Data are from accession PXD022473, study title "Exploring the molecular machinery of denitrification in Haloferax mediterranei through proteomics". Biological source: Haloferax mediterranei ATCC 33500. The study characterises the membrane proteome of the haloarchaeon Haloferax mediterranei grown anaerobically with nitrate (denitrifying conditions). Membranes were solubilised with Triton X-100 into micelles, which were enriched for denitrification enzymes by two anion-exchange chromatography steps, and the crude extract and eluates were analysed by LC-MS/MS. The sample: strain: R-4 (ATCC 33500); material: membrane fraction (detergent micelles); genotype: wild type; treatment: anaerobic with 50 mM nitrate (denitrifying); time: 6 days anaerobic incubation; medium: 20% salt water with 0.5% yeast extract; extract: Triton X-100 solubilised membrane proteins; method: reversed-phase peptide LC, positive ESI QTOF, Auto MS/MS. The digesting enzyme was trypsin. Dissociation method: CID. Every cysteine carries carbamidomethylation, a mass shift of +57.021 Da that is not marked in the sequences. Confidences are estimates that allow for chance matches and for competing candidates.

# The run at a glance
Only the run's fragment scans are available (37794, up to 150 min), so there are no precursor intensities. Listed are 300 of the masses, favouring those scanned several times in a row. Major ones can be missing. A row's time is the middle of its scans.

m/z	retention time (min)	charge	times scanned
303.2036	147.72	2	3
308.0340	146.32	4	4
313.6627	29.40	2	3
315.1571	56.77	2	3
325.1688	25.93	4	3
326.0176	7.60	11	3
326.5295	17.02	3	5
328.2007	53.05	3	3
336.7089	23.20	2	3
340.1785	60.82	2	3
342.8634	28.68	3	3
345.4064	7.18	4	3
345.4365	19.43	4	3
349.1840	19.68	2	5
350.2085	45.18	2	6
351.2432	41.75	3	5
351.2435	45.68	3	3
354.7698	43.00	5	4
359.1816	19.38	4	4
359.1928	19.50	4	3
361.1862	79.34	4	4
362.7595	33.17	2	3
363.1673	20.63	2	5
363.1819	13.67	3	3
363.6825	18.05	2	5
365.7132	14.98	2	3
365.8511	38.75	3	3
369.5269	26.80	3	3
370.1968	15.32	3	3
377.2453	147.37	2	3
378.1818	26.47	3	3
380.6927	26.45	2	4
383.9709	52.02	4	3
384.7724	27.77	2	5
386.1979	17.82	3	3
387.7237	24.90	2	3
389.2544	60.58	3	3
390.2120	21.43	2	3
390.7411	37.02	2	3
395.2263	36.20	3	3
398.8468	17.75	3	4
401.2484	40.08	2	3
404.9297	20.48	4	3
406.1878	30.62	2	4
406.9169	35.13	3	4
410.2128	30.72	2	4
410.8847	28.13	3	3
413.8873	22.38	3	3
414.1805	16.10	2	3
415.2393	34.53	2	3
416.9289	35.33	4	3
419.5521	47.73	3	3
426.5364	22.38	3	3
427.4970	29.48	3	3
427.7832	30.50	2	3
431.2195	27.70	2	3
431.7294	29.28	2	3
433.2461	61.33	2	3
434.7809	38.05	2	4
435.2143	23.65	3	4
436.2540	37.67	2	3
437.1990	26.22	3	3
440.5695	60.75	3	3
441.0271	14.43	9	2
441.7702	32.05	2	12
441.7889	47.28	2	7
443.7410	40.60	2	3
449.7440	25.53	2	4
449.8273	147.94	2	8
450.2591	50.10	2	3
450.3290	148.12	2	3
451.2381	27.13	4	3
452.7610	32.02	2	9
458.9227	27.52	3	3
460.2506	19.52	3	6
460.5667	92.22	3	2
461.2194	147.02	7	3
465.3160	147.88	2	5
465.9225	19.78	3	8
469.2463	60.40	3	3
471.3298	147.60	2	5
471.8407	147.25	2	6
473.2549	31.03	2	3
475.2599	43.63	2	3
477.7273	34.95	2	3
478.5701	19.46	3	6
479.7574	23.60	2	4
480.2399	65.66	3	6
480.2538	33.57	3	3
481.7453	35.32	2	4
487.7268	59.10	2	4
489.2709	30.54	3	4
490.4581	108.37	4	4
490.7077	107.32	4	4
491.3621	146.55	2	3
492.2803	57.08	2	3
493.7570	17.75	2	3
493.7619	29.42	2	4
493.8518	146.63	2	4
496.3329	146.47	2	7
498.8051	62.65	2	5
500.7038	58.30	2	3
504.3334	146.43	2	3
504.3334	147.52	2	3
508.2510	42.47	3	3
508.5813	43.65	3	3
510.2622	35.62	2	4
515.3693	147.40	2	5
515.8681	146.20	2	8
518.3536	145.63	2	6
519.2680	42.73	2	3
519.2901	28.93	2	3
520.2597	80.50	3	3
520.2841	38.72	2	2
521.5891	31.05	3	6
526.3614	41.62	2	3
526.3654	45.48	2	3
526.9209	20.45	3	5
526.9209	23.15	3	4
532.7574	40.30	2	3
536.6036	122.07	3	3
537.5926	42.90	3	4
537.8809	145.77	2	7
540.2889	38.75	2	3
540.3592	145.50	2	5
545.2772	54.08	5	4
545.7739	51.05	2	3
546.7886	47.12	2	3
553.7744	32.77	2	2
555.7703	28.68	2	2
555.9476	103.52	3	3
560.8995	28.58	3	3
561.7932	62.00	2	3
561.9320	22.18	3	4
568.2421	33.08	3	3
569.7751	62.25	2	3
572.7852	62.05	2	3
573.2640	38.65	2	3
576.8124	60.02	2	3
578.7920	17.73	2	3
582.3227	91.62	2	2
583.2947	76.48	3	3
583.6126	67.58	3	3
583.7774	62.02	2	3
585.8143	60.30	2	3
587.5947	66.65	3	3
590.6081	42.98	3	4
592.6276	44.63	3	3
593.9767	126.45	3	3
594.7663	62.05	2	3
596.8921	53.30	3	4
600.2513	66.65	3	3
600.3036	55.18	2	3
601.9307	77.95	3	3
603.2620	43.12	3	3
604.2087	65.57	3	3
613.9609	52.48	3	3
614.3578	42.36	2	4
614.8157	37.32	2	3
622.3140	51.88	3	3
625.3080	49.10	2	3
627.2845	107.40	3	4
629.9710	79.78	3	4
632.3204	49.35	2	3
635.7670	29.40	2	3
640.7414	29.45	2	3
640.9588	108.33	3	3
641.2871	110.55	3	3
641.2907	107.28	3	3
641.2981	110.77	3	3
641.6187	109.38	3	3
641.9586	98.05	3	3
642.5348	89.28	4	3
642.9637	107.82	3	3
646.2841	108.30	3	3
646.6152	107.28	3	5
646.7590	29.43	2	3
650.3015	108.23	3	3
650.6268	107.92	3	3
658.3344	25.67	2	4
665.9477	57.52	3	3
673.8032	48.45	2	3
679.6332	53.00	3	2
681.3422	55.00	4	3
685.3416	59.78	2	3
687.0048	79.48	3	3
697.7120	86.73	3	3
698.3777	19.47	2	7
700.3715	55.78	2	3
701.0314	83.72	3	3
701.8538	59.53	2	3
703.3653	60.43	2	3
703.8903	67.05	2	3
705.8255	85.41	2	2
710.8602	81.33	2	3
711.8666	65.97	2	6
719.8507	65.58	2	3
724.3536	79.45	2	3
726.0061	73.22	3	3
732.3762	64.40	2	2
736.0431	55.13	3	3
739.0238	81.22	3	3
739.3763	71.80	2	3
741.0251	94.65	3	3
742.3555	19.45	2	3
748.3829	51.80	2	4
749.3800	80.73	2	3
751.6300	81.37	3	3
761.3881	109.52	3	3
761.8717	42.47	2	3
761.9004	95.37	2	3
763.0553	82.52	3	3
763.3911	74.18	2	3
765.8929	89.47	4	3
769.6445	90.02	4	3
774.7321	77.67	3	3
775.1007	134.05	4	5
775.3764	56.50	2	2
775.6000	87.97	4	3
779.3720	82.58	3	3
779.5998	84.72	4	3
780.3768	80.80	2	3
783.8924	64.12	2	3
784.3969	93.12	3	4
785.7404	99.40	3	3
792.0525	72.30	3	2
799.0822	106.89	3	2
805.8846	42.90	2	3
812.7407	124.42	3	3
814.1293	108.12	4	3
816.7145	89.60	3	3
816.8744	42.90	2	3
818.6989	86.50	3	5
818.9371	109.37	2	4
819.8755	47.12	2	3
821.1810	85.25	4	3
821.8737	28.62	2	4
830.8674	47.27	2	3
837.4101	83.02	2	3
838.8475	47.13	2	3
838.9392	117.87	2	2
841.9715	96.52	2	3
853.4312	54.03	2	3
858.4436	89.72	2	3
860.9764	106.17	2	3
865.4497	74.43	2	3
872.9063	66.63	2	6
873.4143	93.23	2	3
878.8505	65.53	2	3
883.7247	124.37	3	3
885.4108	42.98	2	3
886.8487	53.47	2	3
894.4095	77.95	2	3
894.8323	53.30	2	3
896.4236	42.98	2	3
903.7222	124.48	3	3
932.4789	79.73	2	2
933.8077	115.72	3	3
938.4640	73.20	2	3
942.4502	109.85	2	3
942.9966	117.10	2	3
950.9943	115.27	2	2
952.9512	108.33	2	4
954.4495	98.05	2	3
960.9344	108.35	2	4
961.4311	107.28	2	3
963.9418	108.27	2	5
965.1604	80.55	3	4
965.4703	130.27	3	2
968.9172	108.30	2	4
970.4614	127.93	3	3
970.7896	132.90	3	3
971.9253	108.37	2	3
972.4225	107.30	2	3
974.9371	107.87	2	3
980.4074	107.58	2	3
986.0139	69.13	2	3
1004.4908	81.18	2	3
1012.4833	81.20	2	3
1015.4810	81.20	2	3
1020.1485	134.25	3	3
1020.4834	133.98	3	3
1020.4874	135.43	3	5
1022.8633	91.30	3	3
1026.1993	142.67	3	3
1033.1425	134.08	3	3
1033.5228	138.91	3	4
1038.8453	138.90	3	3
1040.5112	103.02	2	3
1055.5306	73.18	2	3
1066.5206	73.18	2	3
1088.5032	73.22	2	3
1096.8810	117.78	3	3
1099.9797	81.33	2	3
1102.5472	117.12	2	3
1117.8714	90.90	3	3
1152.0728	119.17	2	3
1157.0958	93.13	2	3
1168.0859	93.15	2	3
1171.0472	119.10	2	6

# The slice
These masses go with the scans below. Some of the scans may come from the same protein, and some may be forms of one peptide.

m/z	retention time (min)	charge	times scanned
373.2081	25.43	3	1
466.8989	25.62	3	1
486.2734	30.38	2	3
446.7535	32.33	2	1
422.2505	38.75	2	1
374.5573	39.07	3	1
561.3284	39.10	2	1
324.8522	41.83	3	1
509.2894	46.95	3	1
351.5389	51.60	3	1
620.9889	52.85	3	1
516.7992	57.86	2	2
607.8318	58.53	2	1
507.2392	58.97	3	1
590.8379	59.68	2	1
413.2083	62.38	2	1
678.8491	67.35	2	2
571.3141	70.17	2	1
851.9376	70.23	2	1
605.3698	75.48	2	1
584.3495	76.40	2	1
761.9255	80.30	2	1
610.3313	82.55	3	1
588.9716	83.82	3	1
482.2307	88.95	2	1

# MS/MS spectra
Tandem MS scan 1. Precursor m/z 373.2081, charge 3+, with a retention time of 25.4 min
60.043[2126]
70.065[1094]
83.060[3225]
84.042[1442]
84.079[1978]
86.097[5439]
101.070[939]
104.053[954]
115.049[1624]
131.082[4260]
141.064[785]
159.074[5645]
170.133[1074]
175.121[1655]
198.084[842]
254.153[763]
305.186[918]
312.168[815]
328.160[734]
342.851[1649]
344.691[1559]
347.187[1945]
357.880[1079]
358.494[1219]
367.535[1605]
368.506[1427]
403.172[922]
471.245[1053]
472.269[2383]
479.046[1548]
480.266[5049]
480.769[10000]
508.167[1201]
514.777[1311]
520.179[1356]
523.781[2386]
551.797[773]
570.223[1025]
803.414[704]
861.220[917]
Matches: {"ASGTIDELRR": "50%"}
From: ABC transporter ATP-binding protein (nosF-1, I3R9L3), if the peptide is right
Fragment matches: 175.12: y1, 344.69: y5++, 480.27: y8++, 523.78: y9++, 159.07: b2, 514.78: y9-H2O++, 141.06: b2-H2O, 198.08: b3-H2O, 131.08: a2, 367.54: precursor-NH3+++, 471.25: internal IDEL, 60.04: imm(S), 86.10: imm(L/I)

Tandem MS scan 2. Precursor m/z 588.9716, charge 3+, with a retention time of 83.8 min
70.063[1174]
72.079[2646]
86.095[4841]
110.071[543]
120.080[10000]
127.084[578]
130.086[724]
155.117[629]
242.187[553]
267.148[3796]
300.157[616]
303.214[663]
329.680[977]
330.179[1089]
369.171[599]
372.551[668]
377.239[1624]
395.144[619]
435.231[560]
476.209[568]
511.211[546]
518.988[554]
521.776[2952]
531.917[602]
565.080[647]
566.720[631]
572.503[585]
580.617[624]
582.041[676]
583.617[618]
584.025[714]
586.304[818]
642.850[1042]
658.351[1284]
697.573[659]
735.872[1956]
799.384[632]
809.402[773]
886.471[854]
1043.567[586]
Matches: {"FFDALEGVIDPEEKR": "90%"}
From: GMP synthase [glutamine-hydrolyzing] subunit B (guaA, I3R7W0)
Fragment matches: 303.21: y2, 658.35: y5, 329.68: y5++, 886.47: y7, 521.78: y9++, 586.30: y10++, 642.85: y11++, 735.87: y13++, 809.40: y14++, 267.15: a2, 300.16: internal DAL, 70.06: imm(P), 72.08: imm(V), 86.10: imm(L/I), 120.08: imm(F)

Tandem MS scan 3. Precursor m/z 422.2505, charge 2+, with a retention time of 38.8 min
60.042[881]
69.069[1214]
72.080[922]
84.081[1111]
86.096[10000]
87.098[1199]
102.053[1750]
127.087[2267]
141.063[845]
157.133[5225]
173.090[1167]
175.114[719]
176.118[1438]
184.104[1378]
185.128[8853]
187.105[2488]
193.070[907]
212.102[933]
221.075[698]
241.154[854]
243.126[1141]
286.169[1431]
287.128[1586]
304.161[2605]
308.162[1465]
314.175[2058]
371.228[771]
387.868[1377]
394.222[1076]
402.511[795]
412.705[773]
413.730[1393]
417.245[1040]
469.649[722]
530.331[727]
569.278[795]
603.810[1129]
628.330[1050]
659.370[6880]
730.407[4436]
Matches: {"IAELIER": "99%"}
From: Transcription regulator (HFX_0541, I3R208)
Fragment matches: 304.16: y2, 417.25: y3, 530.33: y4, 659.37: y5, 730.41: y6, 185.13: b2, 314.18: b3, 157.13: a2, 86.10: imm(L/I), 87.10: imm(L/I) 13C

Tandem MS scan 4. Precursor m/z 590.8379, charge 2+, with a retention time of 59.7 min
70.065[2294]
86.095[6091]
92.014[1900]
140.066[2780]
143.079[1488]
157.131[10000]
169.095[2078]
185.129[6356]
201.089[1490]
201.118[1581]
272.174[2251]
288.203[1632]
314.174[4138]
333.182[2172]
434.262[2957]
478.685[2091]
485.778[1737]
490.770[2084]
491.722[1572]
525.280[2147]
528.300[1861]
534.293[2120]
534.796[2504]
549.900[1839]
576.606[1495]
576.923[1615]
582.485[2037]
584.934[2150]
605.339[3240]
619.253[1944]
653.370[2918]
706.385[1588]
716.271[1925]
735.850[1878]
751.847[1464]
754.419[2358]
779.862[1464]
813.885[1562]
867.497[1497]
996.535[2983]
Matches: {"LAELTDLHIR": "99%"}
From: 4-alpha-glucanotransferase (malQ, M0J7K4)
Fragment matches: 288.20: y2, 653.37: y5, 754.42: y6, 867.50: y7, 434.26: y7++, 996.54: y8, 534.29: y9++, 185.13: b2, 314.17: b3, 528.30: b5, 157.13: a2, 86.10: imm(L/I), 534.80: y9++ 13C

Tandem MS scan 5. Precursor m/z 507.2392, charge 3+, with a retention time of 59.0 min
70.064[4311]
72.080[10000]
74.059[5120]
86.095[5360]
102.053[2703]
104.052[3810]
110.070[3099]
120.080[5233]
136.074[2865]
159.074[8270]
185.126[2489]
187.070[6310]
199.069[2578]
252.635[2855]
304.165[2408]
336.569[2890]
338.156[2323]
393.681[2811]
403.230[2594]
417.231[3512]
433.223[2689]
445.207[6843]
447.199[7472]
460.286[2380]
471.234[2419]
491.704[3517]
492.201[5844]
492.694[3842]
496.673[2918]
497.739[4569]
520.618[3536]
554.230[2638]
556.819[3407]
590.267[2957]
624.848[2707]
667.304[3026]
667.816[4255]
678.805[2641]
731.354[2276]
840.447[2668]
Matches: {"DAPGHDFFETVER": "90%"}
From: 4-alpha-glucanotransferase (malQ, M0J7K4)
Fragment matches: 304.17: y2, 403.23: y3, 252.64: y4++, 590.27: y9++, 667.30: y11++, 445.21: y11+++, 187.07: b2, 159.07: a2, 554.23: internal PGHDF, 70.06: imm(P), 72.08: imm(V), 74.06: imm(T), 102.05: imm(E), 110.07: imm(H), 120.08: imm(F)

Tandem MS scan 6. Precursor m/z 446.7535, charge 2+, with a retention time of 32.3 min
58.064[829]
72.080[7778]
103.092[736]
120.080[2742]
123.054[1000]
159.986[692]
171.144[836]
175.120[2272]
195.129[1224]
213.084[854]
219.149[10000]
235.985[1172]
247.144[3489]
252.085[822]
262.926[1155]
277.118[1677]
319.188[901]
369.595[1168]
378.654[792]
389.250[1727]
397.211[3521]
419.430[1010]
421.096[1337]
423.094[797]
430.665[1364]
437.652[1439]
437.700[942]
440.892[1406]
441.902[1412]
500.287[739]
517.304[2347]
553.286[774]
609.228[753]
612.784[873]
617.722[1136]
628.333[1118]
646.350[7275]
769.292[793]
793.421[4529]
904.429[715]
Matches: {"VFEQTLR": "90%"}
From: ABC transporter ATP-binding protein (nosF-1, I3R9L3)
Fragment matches: 175.12: y1, 389.25: y3, 517.30: y4, 646.35: y5, 793.42: y6, 397.21: y6++, 247.14: b2, 500.29: y4-NH3, 628.33: y5-H2O, 219.15: a2, 277.12: internal FE, 72.08: imm(V), 120.08: imm(F)

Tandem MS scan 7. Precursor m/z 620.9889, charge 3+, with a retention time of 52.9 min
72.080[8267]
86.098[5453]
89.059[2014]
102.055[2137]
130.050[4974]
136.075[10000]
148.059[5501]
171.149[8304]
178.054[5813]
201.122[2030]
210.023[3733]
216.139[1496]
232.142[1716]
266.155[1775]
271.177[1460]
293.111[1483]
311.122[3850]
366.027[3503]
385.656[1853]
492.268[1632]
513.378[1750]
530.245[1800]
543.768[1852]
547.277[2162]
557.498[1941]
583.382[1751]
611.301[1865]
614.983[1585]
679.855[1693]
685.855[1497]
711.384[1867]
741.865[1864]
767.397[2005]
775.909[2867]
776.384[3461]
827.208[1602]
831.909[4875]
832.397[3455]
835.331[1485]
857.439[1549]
Matches: {"VVYDVTHKPPATIEYE": "90%"}
From: GMP synthase [glutamine-hydrolyzing] subunit B (guaA, I3R7W0)
Fragment matches: 148.06: y1, 311.12: y2, 711.38: b13++, 775.91: b14++, 857.44: b15++, 130.05: y1-H2O, 293.11: y2-H2O, 767.40: b14-NH3++, 171.15: a2, 614.98: precursor-H2O+++, 201.12: internal VT, 72.08: imm(V), 86.10: imm(L/I), 102.06: imm(E), 136.08: imm(Y)

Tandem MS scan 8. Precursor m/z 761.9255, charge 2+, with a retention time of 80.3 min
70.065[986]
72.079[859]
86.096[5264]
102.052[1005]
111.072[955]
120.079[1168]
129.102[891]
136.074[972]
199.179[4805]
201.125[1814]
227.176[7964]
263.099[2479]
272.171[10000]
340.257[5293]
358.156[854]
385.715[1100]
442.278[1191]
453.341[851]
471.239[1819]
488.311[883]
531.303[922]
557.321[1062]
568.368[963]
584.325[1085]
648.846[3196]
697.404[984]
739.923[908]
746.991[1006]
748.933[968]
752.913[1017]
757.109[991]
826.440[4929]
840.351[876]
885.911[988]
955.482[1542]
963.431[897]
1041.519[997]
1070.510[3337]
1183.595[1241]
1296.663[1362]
Matches: {"ILLLDEPTAGLDPR": "90%"}
From: ABC transporter ATP-binding protein (nosF-1, I3R9L3)
Fragment matches: 272.17: y2, 826.44: y8, 955.48: y9, 1070.51: y10, 1183.60: y11, 1296.66: y12, 648.85: y12++, 227.18: b2, 340.26: b3, 453.34: b4, 568.37: b5, 697.40: b6, 199.18: a2, 752.91: precursor-H2O++, 70.07: imm(P), 86.10: imm(L/I)

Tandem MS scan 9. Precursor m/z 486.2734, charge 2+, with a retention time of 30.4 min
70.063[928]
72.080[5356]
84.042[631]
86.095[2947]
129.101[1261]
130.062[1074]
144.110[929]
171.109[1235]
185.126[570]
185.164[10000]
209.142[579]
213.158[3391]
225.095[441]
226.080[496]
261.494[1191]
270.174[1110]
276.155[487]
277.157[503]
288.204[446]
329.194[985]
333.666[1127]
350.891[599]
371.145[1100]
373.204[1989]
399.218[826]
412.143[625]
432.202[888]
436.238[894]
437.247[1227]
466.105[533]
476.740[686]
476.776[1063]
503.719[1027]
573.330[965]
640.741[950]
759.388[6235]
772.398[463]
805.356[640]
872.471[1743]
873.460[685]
Matches: {"VLGEVTPEK": "99%"}
From: GMP synthase [glutamine-hydrolyzing] subunit B (guaA, I3R7W0)
Fragment matches: 276.16: y2, 373.20: y3, 573.33: y5, 759.39: y7, 872.47: y8, 213.16: b2, 399.22: b4, 129.10: y1-H2O, 185.16: a2, 70.06: imm(P), 72.08: imm(V), 86.10: imm(L/I)

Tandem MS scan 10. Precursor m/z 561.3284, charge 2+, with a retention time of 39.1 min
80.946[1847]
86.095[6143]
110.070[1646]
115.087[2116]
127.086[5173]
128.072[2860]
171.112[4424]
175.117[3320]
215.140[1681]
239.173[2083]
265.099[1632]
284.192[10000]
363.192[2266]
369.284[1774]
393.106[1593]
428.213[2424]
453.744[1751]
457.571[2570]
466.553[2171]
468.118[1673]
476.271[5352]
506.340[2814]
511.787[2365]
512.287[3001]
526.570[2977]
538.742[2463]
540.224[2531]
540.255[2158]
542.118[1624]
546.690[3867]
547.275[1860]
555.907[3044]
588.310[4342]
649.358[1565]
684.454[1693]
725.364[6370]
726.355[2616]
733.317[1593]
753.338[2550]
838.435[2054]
Matches: {"VAILHDGQLR": "99%"}
From: ABC transporter ATP-binding protein (nosF-1, I3R9L3)
Fragment matches: 175.12: y1, 588.31: y5, 725.36: y6, 363.19: y6++, 838.44: y7, 476.27: y8++, 511.79: y9++, 171.11: b2, 284.19: b3, 649.36: b6, 86.10: imm(L/I), 110.07: imm(H), 512.29: y9++ 13C

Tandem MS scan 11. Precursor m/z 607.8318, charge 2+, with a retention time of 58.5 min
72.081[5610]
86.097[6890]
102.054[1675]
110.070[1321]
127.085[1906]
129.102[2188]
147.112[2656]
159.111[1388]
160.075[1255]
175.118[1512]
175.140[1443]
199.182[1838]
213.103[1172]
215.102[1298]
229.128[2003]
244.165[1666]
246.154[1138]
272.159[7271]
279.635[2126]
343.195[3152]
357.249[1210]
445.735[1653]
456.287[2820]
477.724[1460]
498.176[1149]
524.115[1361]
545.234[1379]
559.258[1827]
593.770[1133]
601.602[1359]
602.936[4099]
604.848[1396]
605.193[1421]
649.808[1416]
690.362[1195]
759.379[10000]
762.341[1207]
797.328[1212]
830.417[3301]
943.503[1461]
Matches: {"TGLIAPGEMVAR": "90%"}
From: Transcription regulator (HFX_0541, I3R208)
Fragment matches: 175.12: y1, 246.15: y2, 759.38: y7, 830.42: y8, 943.50: y9, 272.16: b3, 456.29: b5, 229.13: y2-NH3, 244.17: a3, 72.08: imm(V), 86.10: imm(L/I), 102.05: imm(E)

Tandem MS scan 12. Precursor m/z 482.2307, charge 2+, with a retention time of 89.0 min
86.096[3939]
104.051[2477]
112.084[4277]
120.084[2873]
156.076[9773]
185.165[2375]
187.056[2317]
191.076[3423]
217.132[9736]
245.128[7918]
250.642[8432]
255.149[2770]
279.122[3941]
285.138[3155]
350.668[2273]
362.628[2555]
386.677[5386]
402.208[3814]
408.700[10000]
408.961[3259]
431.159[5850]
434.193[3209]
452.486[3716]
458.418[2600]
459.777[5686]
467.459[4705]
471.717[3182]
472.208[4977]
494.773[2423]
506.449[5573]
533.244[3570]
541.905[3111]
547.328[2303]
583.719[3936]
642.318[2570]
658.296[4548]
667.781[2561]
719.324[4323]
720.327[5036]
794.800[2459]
Matches: {"FPWMFVH": "99%"}
From: Cytochrome D oxidase subunit I (cydA, I3R1Q4)
Fragment matches: 156.08: y1, 255.15: y2, 402.21: y3, 533.24: y4, 719.32: y5, 408.70: y6++, 245.13: b2, 217.13: a2, 104.05: imm(M), 120.08: imm(F)

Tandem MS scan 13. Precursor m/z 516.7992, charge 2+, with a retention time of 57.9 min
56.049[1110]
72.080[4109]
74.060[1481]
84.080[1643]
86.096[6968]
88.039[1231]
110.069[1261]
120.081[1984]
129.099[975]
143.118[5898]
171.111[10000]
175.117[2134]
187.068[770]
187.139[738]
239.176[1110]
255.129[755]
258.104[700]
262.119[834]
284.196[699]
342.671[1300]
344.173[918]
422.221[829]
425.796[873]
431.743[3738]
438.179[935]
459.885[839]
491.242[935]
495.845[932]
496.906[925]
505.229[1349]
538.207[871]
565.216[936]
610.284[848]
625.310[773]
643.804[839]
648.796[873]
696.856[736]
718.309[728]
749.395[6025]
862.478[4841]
Matches: {"AVIGEQFIR": "90%"}
From: GMP synthase [glutamine-hydrolyzing] subunit B (guaA, I3R7W0)
Fragment matches: 175.12: y1, 749.40: y6, 862.48: y7, 431.74: y7++, 171.11: b2, 284.20: b3, 143.12: a2, 72.08: imm(V), 86.10: imm(L/I), 120.08: imm(F)

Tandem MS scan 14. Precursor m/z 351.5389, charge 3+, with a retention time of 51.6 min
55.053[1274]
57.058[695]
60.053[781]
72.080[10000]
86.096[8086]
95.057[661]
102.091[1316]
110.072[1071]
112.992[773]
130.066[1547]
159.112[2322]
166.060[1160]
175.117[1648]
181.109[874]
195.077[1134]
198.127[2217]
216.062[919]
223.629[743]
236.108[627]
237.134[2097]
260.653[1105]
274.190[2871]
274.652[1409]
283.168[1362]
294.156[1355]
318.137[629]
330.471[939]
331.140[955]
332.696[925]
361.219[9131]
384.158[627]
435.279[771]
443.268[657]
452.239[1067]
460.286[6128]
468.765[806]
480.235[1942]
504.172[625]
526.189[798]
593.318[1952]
Matches: {"VHGWIVSVR": "99%"}
From: GMP synthase [glutamine-hydrolyzing] subunit B (guaA, I3R7W0)
Fragment matches: 175.12: y1, 274.19: y2, 361.22: y3, 460.29: y4, 237.13: b2, 294.16: b3, 480.24: b4, 593.32: b5, 452.24: a4, 72.08: imm(V), 86.10: imm(L/I), 110.07: imm(H)

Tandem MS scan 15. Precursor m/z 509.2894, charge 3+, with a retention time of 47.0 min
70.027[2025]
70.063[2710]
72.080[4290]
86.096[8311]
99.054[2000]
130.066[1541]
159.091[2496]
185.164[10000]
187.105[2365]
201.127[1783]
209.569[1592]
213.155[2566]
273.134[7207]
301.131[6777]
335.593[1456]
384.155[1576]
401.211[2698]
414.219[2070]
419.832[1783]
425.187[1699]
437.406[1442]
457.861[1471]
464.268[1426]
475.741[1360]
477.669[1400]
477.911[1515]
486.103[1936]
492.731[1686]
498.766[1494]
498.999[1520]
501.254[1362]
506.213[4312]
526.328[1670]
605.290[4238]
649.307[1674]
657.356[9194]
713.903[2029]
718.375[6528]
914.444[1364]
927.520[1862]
Matches: {"VLGEVTPEKVEVAR": "45%"}
From: GMP synthase [glutamine-hydrolyzing] subunit B (guaA, I3R7W0), if the peptide is right
Fragment matches: 927.52: y8, 464.27: y8++, 657.36: y12++, 713.90: y13++, 185.16: a2, 70.06: imm(P), 72.08: imm(V), 86.10: imm(L/I)

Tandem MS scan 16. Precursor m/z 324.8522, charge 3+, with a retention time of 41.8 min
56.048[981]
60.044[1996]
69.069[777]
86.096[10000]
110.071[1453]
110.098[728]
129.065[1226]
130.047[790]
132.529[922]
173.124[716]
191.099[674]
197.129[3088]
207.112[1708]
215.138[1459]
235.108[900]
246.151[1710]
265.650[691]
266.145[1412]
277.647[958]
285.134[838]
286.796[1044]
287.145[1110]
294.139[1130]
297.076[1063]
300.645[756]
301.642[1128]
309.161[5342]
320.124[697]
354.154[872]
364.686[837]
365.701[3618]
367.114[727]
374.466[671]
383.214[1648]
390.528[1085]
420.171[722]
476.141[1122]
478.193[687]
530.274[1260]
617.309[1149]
Matches: {"EILSFHAR": "85%"}
From: ABC transporter ATP-binding protein (nosF-1, I3R9L3)
Fragment matches: 383.21: y3, 530.27: y4, 265.65: y4++, 617.31: y5, 309.16: y5++, 365.70: y6++, 300.65: y5-NH3++, 215.14: a2, 207.11: internal SF-CO, 235.11: internal SF, 285.13: internal FH, 60.04: imm(S), 86.10: imm(L/I), 110.07: imm(H)

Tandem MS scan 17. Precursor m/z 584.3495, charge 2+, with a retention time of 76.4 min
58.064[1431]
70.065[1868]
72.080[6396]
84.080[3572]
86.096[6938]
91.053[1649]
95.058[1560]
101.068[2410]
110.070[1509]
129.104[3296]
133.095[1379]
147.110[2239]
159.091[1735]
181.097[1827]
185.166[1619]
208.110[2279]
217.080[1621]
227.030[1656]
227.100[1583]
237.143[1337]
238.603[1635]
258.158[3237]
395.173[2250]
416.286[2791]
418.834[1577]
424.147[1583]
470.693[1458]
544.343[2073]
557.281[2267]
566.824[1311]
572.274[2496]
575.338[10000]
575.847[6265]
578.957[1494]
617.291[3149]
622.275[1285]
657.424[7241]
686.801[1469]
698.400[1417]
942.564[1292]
Matches: {"QPWVIQGVLK": "90%"}
From: Cytochrome D oxidase subunit I (cydA, I3R1Q4)
Fragment matches: 416.29: y4, 544.34: y5, 657.42: y6, 942.56: y8, 129.10: y1-H2O, 208.11: b2-H2O, 395.17: b3-NH3, 575.34: precursor-H2O++, 70.07: imm(P), 72.08: imm(V), 84.08: imm(K-NH3), 86.10: imm(L/I), 159.09: imm(W)

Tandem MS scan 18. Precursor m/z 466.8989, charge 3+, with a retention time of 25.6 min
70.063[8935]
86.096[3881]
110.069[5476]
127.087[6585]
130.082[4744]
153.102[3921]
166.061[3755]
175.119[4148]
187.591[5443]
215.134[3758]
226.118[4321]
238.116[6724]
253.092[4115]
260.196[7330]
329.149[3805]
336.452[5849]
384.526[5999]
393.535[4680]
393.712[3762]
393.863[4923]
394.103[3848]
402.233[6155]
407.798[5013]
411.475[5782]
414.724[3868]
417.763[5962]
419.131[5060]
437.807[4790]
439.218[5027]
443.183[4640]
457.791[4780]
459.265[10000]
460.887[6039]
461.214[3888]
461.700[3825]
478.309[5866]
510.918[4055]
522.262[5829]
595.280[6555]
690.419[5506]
Matches: {"MVHTSGPTELNGR": "55%"}
From: Transcription regulator (HFX_0541, I3R208), if the peptide is right
Fragment matches: 175.12: y1, 459.27: y4, 393.71: y7++, 461.70: b9-H2O++, 460.89: precursor-H2O+++, 461.21: precursor-NH3+++, 70.06: imm(P), 86.10: imm(L/I), 110.07: imm(H)

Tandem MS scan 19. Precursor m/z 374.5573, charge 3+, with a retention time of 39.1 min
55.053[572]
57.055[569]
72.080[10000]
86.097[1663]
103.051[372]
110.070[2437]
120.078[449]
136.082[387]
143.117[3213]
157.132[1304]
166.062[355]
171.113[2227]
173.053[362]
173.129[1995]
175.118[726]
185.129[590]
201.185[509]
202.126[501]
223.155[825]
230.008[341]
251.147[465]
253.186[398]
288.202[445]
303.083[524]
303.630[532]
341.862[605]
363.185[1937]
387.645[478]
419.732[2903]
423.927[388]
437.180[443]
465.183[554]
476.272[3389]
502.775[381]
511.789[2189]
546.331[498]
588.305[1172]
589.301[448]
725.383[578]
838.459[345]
The same neutral mass as scan 10, in a different charge state and at about the same time. Shared peaks include that scan's b2, y1, y5, y6++, y8++ and y9++.
Matches: {"VAILHDGQLR": "90%"}
From: ABC transporter ATP-binding protein (nosF-1, I3R9L3)
Fragment matches: 175.12: y1, 288.20: y2, 588.31: y5, 725.38: y6, 363.19: y6++, 838.46: y7, 419.73: y7++, 476.27: y8++, 511.79: y9++, 171.11: b2, 143.12: a2, 157.13: internal AI-CO, 185.13: internal AI, 72.08: imm(V), 86.10: imm(L/I), 110.07: imm(H)

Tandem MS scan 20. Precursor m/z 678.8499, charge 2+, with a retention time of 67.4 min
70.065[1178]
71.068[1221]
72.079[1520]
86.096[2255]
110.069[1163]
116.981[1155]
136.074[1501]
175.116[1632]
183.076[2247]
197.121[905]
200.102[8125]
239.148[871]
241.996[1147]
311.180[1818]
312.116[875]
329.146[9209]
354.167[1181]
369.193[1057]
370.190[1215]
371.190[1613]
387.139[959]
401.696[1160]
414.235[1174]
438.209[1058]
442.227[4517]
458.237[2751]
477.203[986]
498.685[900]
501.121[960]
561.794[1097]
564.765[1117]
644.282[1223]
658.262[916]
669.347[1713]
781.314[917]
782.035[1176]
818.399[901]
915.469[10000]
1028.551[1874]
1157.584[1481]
Matches: {"AQELPWDTLQR": "90%"}
From: GMP synthase [glutamine-hydrolyzing] subunit B (guaA, I3R7W0)
Fragment matches: 175.12: y1, 915.47: y7, 458.24: y7++, 1028.55: y8, 1157.58: y9, 200.10: b2, 329.15: b3, 442.23: b4, 183.08: b2-NH3, 312.12: b3-NH3, 414.24: a4, 371.19: internal QEL, 70.07: imm(P), 86.10: imm(L/I)

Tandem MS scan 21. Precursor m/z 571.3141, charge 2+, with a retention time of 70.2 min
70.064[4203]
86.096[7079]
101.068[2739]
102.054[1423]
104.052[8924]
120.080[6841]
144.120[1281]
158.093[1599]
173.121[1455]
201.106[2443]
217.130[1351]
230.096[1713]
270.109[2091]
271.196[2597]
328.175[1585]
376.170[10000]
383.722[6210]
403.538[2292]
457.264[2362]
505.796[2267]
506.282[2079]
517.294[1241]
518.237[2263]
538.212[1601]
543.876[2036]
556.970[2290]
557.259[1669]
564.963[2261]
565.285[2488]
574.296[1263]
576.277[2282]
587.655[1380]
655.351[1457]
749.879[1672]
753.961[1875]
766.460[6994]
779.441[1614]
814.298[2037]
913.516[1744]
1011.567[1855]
Matches: {"MPFPGPGLAVR": "90%"}
From: GMP synthase [glutamine-hydrolyzing] subunit B (guaA, I3R7W0)
Fragment matches: 766.46: y8, 913.52: y9, 457.26: y9++, 505.80: y10++, 376.17: b3, 158.09: y1-NH3, 201.11: a2, 70.06: imm(P), 86.10: imm(L/I), 104.05: imm(M), 120.08: imm(F)

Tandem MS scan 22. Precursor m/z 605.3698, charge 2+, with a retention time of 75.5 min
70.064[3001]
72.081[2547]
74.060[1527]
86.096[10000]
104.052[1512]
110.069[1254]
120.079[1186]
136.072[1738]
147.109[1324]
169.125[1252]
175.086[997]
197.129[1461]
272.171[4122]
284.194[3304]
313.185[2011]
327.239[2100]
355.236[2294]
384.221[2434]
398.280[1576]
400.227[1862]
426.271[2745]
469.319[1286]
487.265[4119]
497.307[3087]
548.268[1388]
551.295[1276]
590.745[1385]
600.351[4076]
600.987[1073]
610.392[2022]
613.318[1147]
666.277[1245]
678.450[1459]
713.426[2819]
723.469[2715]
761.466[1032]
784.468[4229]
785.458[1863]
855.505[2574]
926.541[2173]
Matches: {"LGLAAALLSQPR": "99%"}
From: ABC transporter ATP-binding protein (nosF-1, I3R9L3)
Fragment matches: 272.17: y2, 400.23: y3, 487.27: y4, 600.35: y5, 713.43: y6, 784.47: y7, 855.51: y8, 926.54: y9, 284.19: b3, 355.24: b4, 426.27: b5, 497.31: b6, 610.39: b7, 723.47: b8, 384.22: y7-NH3++, 327.24: a4, 313.19: internal GLAA, 70.06: imm(P), 86.10: imm(L/I)

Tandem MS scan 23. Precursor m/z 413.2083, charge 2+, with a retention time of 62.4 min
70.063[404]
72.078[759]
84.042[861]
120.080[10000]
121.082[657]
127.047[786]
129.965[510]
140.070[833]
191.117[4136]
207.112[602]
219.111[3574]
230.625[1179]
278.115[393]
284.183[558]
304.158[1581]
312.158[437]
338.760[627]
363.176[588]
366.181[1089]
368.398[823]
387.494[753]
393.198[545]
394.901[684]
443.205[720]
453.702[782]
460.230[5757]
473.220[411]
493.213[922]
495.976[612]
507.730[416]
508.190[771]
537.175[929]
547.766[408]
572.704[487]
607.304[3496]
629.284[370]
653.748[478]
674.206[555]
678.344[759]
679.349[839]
Matches: {"FAFPGMR": "95%"}
From: 4-alpha-glucanotransferase (malQ, M0J7K4)
Fragment matches: 363.18: y3, 460.23: y4, 230.63: y4++, 607.30: y5, 304.16: y5++, 678.34: y6, 219.11: b2, 366.18: b3, 443.21: y4-NH3, 191.12: a2, 70.06: imm(P), 120.08: imm(F), 121.08: imm(F) 13C

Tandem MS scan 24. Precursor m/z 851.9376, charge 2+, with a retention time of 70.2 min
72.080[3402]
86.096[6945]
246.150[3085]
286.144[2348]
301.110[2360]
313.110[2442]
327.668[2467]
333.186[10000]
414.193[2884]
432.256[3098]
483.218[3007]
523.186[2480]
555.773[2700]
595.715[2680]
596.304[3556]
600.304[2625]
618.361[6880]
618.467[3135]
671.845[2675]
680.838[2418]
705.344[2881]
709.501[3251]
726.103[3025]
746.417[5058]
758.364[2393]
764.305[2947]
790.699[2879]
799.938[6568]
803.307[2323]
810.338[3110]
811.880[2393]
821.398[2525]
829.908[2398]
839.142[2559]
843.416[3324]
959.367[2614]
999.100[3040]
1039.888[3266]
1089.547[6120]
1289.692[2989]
Matches: {"LGDGASIDDIQSVVSAR": "90%"}
From: ABC transporter ATP-binding protein (nosF-1, I3R9L3)
Fragment matches: 333.19: y3, 432.26: y4, 618.36: y6, 746.42: y7, 1089.55: y10, 1289.69: y12, 286.14: b3, 414.19: b5, 671.85: y13-H2O++, 758.36: y15-NH3++, 483.22: b6-H2O, 596.30: b7-H2O, 843.42: precursor-NH3++, 72.08: imm(V), 86.10: imm(L/I)

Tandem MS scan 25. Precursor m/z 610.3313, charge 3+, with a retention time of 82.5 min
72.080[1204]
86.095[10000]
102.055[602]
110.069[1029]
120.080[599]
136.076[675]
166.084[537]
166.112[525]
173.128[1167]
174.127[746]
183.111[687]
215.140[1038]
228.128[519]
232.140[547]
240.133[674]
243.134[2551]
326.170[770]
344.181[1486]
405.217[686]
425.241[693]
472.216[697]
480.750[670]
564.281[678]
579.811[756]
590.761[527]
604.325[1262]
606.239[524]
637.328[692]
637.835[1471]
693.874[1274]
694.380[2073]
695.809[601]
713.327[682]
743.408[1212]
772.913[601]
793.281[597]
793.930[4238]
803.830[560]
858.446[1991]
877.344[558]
Matches: {"IETVLDVVGLSDAADRR": "99%"}
From: ABC transporter ATP-binding protein (nosF-1, I3R9L3)
Fragment matches: 166.11: y2++, 480.75: y9++, 579.81: y11++, 637.33: y12++, 693.87: y13++, 743.41: y14++, 793.93: y15++, 858.45: y16++, 243.13: b2, 344.18: b3, 326.17: b3-H2O, 425.24: b4-H2O, 215.14: a2, 604.33: precursor-H2O+++, 72.08: imm(V), 86.10: imm(L/I), 102.06: imm(E), 694.38: y13++ 13C

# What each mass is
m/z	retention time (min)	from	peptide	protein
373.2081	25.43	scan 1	ASGTIDELRR (uncertain)	nosF-1, if the peptide is right
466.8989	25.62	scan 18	MVHTSGPTELNGR (uncertain)	Transcription regulator (I3R208), if the peptide is right
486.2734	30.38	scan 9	VLGEVTPEK	guaA
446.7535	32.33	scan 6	VFEQTLR	nosF-1
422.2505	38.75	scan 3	IAELIER	Transcription regulator (I3R208)
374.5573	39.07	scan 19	VAILHDGQLR	nosF-1
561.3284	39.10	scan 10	VAILHDGQLR	nosF-1
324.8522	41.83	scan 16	EILSFHAR	nosF-1
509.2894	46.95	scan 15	VLGEVTPEKVEVAR (only a guess)	guaA, if the peptide is right
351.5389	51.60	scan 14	VHGWIVSVR	guaA
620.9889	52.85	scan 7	VVYDVTHKPPATIEYE	guaA
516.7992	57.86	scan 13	AVIGEQFIR	guaA
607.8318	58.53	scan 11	TGLIAPGEMVAR	Transcription regulator (I3R208)
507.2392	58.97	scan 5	DAPGHDFFETVER	malQ
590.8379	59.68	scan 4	LAELTDLHIR	malQ
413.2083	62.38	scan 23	FAFPGMR	malQ
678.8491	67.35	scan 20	AQELPWDTLQR	guaA
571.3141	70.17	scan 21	MPFPGPGLAVR	guaA
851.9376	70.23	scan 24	LGDGASIDDIQSVVSAR	nosF-1
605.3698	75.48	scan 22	LGLAAALLSQPR	nosF-1
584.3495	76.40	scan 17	QPWVIQGVLK	cydA
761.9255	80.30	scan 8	ILLLDEPTAGLDPR	nosF-1
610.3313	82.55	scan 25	IETVLDVVGLSDAADRR	nosF-1
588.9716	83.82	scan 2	FFDALEGVIDPEEKR	guaA
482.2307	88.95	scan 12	FPWMFVH	cydA

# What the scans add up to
- Scans 2, 7, 9, 13, 14, 20 and 21: 7 peptides of GMP synthase [glutamine-hydrolyzing] subunit B (guaA, I3R7W0). These scans cover residues 86-109, 186-205, 245-253, 265-275 and 290-305 of its 305 residues. Scan 15 may belong here too.
- Scans 3 and 11: 2 peptides of Transcription regulator (HFX_0541, I3R208). These scans cover residues 122-128 and 198-209 of its 349 residues. Scan 18 may belong here too.
- Scans 4, 5 and 23: 3 peptides of 4-alpha-glucanotransferase (malQ, M0J7K4). These scans cover residues 331-343, 369-375 and 495-504 of its 505 residues.
- Scans 6, 8, 10, 16, 19, 22, 24 and 25: 7 peptides of ABC transporter ATP-binding protein (nosF-1, I3R9L3). These scans cover residues 95-102, 113-129, 141-166, 203-212, 234-250 and 299-305 of its 331 residues. Scan 1 may belong here too.
- Scans 12 and 17: 2 peptides of Cytochrome D oxidase subunit I (cydA, I3R1Q4). These scans cover residues 182-188 and 399-408 of its 473 residues.